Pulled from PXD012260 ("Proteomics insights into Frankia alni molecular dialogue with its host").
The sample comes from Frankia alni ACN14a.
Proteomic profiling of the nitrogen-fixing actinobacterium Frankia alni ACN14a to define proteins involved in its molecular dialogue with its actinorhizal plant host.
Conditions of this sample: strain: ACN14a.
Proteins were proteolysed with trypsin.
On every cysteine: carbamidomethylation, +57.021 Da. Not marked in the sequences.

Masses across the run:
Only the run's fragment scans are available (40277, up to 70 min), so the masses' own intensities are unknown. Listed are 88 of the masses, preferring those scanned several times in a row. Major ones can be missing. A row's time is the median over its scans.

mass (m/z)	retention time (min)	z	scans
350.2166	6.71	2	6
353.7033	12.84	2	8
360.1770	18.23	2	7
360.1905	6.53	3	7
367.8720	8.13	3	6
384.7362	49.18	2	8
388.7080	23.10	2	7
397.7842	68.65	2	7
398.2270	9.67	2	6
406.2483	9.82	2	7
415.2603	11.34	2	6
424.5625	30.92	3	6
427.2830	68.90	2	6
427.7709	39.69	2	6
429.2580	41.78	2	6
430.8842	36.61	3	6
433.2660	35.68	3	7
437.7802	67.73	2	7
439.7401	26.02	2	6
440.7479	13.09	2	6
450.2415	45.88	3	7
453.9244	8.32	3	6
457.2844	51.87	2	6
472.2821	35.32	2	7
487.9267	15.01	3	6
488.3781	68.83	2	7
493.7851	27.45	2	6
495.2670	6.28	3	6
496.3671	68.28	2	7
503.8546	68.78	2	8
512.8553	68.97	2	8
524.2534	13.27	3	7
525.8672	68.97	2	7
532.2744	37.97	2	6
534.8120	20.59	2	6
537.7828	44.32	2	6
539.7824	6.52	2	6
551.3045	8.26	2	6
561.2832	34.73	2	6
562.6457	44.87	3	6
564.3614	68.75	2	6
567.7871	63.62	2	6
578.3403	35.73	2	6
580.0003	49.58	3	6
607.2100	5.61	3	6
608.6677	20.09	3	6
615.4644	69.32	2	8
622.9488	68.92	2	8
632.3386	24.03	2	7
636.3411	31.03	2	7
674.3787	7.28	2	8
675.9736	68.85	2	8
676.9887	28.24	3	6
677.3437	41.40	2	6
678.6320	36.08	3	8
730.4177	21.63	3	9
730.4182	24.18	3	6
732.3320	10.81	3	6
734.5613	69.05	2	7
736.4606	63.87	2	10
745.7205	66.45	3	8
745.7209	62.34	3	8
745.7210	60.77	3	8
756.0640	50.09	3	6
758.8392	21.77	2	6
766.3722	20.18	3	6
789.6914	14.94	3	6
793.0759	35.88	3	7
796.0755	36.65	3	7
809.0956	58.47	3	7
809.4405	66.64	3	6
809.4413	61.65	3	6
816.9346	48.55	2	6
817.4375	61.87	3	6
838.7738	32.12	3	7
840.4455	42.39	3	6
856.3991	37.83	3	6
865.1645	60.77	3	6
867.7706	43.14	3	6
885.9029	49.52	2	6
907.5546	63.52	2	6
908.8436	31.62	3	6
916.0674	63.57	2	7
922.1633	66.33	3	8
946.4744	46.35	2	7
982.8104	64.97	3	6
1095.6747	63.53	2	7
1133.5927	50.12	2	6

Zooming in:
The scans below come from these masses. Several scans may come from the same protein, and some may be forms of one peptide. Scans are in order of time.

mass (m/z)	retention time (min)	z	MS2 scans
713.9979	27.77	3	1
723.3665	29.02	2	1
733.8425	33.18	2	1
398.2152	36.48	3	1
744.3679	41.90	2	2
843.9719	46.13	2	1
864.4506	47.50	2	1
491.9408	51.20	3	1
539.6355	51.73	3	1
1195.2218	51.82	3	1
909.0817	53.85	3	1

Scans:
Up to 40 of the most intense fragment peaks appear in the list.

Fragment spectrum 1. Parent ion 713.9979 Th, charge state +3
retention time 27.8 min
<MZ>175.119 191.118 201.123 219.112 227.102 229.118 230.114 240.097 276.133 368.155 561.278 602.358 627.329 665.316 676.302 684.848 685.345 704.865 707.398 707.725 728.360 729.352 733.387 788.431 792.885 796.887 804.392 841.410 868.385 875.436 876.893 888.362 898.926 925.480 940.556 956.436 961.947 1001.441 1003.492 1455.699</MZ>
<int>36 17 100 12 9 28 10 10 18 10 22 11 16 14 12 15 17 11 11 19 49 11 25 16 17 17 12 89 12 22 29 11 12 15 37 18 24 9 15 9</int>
Peak assignments:
* 175.12 = y1
* 201.12 = a2
* 227.10 = internal PE
* 229.12 = b2
* 602.36 = y5
* 684.85 = y13^2
* 685.35 = y13^2 13C
* 728.36 = y14^2
* 788.43 = y7
* 792.89 = y15^2
* 841.41 = y16^2
* 898.93 = y17^2
* 925.48 = y8
* 956.44 = y18^2
* 1455.70 = y14
Proposed sequence: DLDDPESGGSELHADKVAER [near certain]
From: Glycosyl transferase (FRAAL1773, Q0RPV4)
Apparently also in the isolation window: FAGICHSDIHQAKEEWGR/3 at m/z 714.33, with b2 219.11, b3 276.13, y5 676.30, y7 875.44, b8 888.36, y8 1003.49

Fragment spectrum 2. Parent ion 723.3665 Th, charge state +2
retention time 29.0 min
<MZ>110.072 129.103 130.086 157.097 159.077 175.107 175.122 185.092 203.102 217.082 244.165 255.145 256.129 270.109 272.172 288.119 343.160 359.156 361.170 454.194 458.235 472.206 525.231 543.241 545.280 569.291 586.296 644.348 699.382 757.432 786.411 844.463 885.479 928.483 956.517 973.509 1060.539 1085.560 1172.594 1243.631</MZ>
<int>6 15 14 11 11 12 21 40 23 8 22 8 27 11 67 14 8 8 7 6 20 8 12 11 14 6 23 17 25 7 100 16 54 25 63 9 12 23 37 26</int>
Peak assignments:
* 159.08 = internal AS
* 175.11 = a2
* 185.09 = b2-H2O
* 203.10 = b2
* 217.08 = internal SE
* 255.15 = y2-NH3
* 256.13 = b3-H2O
* 270.11 = internal ASE-H2O
* 272.17 = y2
* 288.12 = internal ASE
* 343.16 = b4-H2O
* 359.16 = internal ASEA
* 361.17 = b4
* 458.24 = y4
* 472.21 = b5-H2O
* 543.24 = b6-H2O
* 586.30 = y5
* 699.38 = y6
* 786.41 = y7
* 885.48 = y8
* 956.52 = y9
* 1085.56 = y10
* 1172.59 = y11
* 1243.63 = y12
Proposed sequence: TTASEAVSLQGEPR [near certain]
From: Aldehyde dehydrogenase (FRAAL0315, Q0RTV7)

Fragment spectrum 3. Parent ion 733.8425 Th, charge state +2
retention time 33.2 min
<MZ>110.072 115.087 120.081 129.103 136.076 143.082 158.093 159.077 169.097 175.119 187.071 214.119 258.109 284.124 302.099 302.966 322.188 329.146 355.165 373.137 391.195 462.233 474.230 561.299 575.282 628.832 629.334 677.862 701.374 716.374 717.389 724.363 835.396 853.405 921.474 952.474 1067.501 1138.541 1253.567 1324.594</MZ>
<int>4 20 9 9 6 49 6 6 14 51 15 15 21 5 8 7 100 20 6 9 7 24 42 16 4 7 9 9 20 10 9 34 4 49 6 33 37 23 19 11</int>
Peak assignments:
* 115.09 = a2
* 136.08 = immonium Y
* 143.08 = b2
* 158.09 = y1-NH3
* 159.08 = internal AD-CO
* 175.12 = y1
* 187.07 = internal AD
* 214.12 = b3
* 258.11 = internal AAD
* 302.10 = internal DAD
* 329.15 = b4
* 373.14 = internal ADAD
* 391.20 = y3
* 462.23 = y4
* 561.30 = y5
* 724.36 = y6
* 835.40 = y7-H2O
* 853.41 = y7
* 952.47 = y8
* 1067.50 = y9
* 1138.54 = y10
* 1253.57 = y11
* 1324.59 = y12
Proposed sequence: AAADADVEYVATDR [near certain]
From: Secreted lipase (FRAAL6675, Q0RB89)

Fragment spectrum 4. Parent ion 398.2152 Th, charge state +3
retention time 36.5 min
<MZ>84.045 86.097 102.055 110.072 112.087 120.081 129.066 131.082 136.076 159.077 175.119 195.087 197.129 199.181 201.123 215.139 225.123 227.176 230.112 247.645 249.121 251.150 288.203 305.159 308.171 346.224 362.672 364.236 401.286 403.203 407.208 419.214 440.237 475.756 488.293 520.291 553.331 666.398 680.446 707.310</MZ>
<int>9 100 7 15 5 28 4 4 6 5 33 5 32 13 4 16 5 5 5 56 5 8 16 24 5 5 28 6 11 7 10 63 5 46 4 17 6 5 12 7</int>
Peak assignments:
* 84.05 = immonium E-H2O
* 86.10 = immonium L/I
* 102.06 = a1
* 112.09 = immonium R-NH3
* 136.08 = immonium Y
* 175.12 = y1
* 199.18 = internal LL-CO
* 215.14 = a2
* 225.12 = b2-H2O
* 227.18 = internal LL
* 247.65 = y3^2
* 305.16 = y4^2
* 362.67 = y5^2
* 419.21 = y6^2
* 475.76 = y7^2
* 707.31 = y5-NH3
Proposed sequence: ELLLDDYRR [near certain]
From: Non-ribosomal peptide synthetase (FRAAL4157, Q0RI72)

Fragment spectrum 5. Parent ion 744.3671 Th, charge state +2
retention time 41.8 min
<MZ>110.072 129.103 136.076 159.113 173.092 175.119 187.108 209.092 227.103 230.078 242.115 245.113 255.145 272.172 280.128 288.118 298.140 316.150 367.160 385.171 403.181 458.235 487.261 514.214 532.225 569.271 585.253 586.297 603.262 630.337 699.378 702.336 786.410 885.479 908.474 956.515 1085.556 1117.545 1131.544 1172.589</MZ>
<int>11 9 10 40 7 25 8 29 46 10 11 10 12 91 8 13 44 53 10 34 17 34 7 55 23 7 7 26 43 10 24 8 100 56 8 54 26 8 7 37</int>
Relative to scan 2, the neutral mass is about 42.00 Da heavier. Recurring here: scan 2's y4, y5, y6, y7, y8, y9, y10 and y11. Shifted by that mass: that scan's b4 to 403.18.
Peak assignments:
* 159.11 = internal VS-CO
* 173.09 = internal TA
* 175.12 = y1
* 187.11 = internal VS
* 227.10 = b2-H2O
* 245.11 = b2
* 255.15 = y2-NH3
* 272.17 = y2
* 288.12 = internal ASE
* 298.14 = b3-H2O
* 316.15 = b3
* 385.17 = b4-H2O
* 403.18 = b4
* 458.24 = y4
* 514.21 = b5-H2O
* 532.23 = b5
* 569.27 = y5-NH3
* 585.25 = b6-H2O
* 586.30 = y5
* 603.26 = b6
* 699.38 = y6
* 702.34 = b7
* 786.41 = y7
* 885.48 = y8
* 956.52 = y9
* 1085.56 = y10
* 1172.59 = y11
Proposed sequence: (+42.01)-TTASEAVSLQGEPR [near certain]
From: Aldehyde dehydrogenase (FRAAL0315, Q0RTV7)

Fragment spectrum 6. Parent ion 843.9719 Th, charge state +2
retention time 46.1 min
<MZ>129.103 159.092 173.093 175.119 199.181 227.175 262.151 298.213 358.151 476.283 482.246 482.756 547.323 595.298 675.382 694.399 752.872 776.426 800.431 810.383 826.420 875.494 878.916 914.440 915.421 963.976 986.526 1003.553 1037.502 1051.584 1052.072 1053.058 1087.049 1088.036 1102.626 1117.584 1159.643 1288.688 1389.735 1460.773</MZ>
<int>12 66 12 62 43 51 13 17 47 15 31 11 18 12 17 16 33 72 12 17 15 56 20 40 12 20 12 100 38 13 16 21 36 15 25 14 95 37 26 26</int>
Peak assignments:
* 173.09 = internal AT
* 175.12 = y1
* 199.18 = a2
* 227.18 = b2
* 262.15 = y2
* 298.21 = b3
* 476.28 = y4
* 547.32 = y5
* 675.38 = y6
* 776.43 = y7
* 875.49 = y8
* 986.53 = y9-NH3
* 1003.55 = y9
* 1102.63 = y10
* 1159.64 = y11
* 1288.69 = y12
* 1389.74 = y13
* 1460.77 = y14
Proposed sequence: LLATEGVQVTQATLSR [near certain]
From: Arginine repressor (argR, Q0RFB1)

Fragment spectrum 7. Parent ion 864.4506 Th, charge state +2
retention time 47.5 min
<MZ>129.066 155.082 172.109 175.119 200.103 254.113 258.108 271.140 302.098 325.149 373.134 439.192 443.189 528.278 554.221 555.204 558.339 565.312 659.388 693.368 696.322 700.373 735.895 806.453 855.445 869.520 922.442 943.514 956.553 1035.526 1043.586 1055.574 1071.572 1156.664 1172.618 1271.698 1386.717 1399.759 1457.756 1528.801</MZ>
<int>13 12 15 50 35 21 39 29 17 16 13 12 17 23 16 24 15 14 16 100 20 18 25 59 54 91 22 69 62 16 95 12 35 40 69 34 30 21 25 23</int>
Peak assignments:
* 172.11 = a2
* 175.12 = y1
* 200.10 = b2
* 254.11 = b3-NH3
* 258.11 = internal AAD
* 271.14 = b3
* 302.10 = internal ADD
* 325.15 = b4-NH3
* 373.13 = internal AADD
* 439.19 = b5-H2O
* 554.22 = b6-H2O
* 555.20 = b6-NH3
* 558.34 = y5
* 659.39 = y6
* 855.45 = p-H2O^2
* 869.52 = y8
* 956.55 = y9
* 1043.59 = y10
* 1156.66 = y11
* 1271.70 = y12
* 1386.72 = y13
* 1457.76 = y14
* 1528.80 = y15
Proposed sequence: QAAADDLSSPLTAAQLR [near certain]
From: Integral membrane protein (FRAAL1300, Q0RR61)

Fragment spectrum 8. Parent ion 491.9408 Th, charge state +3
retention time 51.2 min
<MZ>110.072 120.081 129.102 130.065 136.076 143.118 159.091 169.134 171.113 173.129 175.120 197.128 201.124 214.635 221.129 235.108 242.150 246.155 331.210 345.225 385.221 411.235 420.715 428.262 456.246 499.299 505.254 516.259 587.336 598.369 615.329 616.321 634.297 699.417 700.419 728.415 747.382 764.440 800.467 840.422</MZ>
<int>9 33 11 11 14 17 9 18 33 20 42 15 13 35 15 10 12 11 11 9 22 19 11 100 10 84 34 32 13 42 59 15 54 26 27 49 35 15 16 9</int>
Peak assignments:
* 120.08 = immonium F
* 143.12 = a2
* 171.11 = b2
* 173.13 = internal TV-CO
* 175.12 = y1
* 201.12 = internal TV
* 214.64 = y4^2
* 242.15 = b3
* 331.21 = y3
* 411.24 = y4-NH3
* 428.26 = y4
* 456.25 = b5
* 499.30 = y5
* 598.37 = y6
* 699.42 = y7
* 800.47 = y8
Proposed sequence: IGAVDFATTVAPGVR [near certain]
From: Ion-transporting ATPase (FRAAL6550, Q0RBL1)
Apparently also in the isolation window: RLDMVLIECVAR/3 at m/z 492.27, with y2 246.16, y3 345.23, b3 385.22, y4 505.25, b4 516.26, b5 615.33, y5 634.30, b6 728.42, y6 747.38

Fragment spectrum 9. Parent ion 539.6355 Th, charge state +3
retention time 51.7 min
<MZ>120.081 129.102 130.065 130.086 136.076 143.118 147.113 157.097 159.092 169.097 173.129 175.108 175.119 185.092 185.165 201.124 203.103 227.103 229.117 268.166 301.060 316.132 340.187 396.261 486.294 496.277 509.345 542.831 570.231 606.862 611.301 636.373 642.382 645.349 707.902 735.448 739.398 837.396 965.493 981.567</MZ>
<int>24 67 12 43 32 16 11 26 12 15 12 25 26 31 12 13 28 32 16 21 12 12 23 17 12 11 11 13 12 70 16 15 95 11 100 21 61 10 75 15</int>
Peak assignments:
* 175.11 = a2
* 175.12 = y1
* 185.09 = b2-H2O
* 203.10 = b2
* 316.13 = b3-H2O
* 486.29 = y10^2
* 542.83 = y11^2
* 606.86 = y13^2
* 642.38 = y14^2
* 707.90 = y15^2
Proposed sequence: TTMAGALAVALATGGRR [very likely]
From: Ion-transporting ATPase (FRAAL6550, Q0RBL1)

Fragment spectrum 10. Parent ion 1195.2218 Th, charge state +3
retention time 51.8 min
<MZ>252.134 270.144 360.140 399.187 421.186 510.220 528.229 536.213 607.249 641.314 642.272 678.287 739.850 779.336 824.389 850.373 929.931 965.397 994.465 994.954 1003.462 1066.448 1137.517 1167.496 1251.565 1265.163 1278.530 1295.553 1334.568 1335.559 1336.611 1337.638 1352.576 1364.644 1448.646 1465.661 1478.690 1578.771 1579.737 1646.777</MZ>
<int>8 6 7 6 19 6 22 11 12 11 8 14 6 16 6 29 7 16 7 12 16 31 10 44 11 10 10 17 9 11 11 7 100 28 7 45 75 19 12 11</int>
Peak assignments:
* 252.13 = internal PAT-H2O
* 270.14 = internal PAT
* 360.14 = internal TEE
* 399.19 = internal PATE
* 421.19 = y3
* 528.23 = internal PATEE
* 536.21 = y4
* 607.25 = y5
* 641.31 = internal PATEEI
* 678.29 = y6
* 739.85 = b14^2
* 779.34 = y7
* 850.37 = y8
* 929.93 = b18-H2O^2
* 965.40 = y9
* 994.95 = b19-NH3^2
* 1003.46 = b19^2
* 1066.45 = y10
* 1137.52 = b11
* 1167.50 = y11
* 1251.57 = b12
* 1278.53 = y12-NH3
* 1295.55 = y12
* 1334.57 = y13-H2O
* 1335.56 = y13-NH3
* 1352.58 = y13
* 1364.64 = b13
* 1448.65 = y14-NH3
* 1465.66 = y14
* 1478.69 = b14
* 1646.78 = b16
Proposed sequence: LGESATGSRYDNINPATEEILGQTTDATAADMDR [near certain]
From: Aldehyde dehydrogenase (FRAAL0315, Q0RTV7)

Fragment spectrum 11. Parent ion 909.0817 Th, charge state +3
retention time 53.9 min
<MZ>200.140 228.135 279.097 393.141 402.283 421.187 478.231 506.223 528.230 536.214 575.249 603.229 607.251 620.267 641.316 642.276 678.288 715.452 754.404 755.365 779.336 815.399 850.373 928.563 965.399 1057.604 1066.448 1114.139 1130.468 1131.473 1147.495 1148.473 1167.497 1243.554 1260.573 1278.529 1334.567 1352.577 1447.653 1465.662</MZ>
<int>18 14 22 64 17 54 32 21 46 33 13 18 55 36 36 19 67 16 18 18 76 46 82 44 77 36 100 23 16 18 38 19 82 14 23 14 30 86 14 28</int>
Against scan 10, the neutral mass is about 858.42 Da lighter. The peaks in common include scan 10's y6, y7, y8, y9, y10, y11, y13 and y14. Shifted by that mass: scan 10's b11 to 279.10 (b2 here), b12 to 393.14 (b3 here), b13 to 506.22 (b4 here), b14 to 620.27 (b5 here).
Peak assignments:
* 200.14 = internal NI-CO
* 228.14 = internal NI
* 279.10 = b2
* 393.14 = b3
* 421.19 = y3
* 478.23 = a4
* 506.22 = b4
* 528.23 = internal PATEE
* 536.21 = y4
* 575.25 = y11-H2O^2
* 607.25 = y5
* 620.27 = b5
* 641.32 = internal PATEEI
* 678.29 = y6
* 779.34 = y7
* 850.37 = y8
* 965.40 = y9
* 1066.45 = y10
* 1130.47 = b10-NH3
* 1131.47 = b10-NH3 13C
* 1147.50 = b10
* 1167.50 = y11
* 1243.55 = b11-NH3
* 1260.57 = b11
* 1278.53 = y12-NH3
* 1334.57 = y13-H2O
* 1352.58 = y13
* 1447.65 = y14-H2O
* 1465.66 = y14
Proposed sequence: YDNINPATEEILGQTTDATAADMDR [near certain]
From: Aldehyde dehydrogenase (FRAAL0315, Q0RTV7)

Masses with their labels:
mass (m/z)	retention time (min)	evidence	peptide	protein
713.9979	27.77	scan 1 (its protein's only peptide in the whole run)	DLDDPESGGSELHADKVAER	Glycosyl transferase (Q0RPV4) (rests on one peptide)
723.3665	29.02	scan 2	TTASEAVSLQGEPR	Aldehyde dehydrogenase (Q0RTV7)
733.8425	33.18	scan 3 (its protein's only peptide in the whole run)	AAADADVEYVATDR	Secreted lipase (Q0RB89) (rests on one peptide)
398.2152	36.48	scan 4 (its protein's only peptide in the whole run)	ELLLDDYRR	Non-ribosomal peptide synthetase (Q0RI72) (rests on one peptide)
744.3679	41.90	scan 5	(+42.01)-TTASEAVSLQGEPR	Aldehyde dehydrogenase (Q0RTV7)
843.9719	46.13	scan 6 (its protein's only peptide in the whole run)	LLATEGVQVTQATLSR	argR (rests on one peptide)
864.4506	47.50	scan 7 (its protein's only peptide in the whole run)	QAAADDLSSPLTAAQLR	Integral membrane protein (Q0RR61) (rests on one peptide)
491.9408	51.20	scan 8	IGAVDFATTVAPGVR	Ion-transporting ATPase (Q0RBL1)
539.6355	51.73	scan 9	TTMAGALAVALATGGRR	Ion-transporting ATPase (Q0RBL1)
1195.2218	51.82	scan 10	LGESATGSRYDNINPATEEILGQTTDATAADMDR	Aldehyde dehydrogenase (Q0RTV7)
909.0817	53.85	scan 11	YDNINPATEEILGQTTDATAADMDR	Aldehyde dehydrogenase (Q0RTV7)

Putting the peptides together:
- Scans 2, 5, 10 and 11: 3 peptides of Aldehyde dehydrogenase (FRAAL0315, Q0RTV7). These scans cover residues 2-15 and 22-55 of its 494 residues.
- Scans 8 and 9: 2 peptides of Ion-transporting ATPase (FRAAL6550, Q0RBL1). These scans cover residues 47-63 and 131-145 of its 355 residues.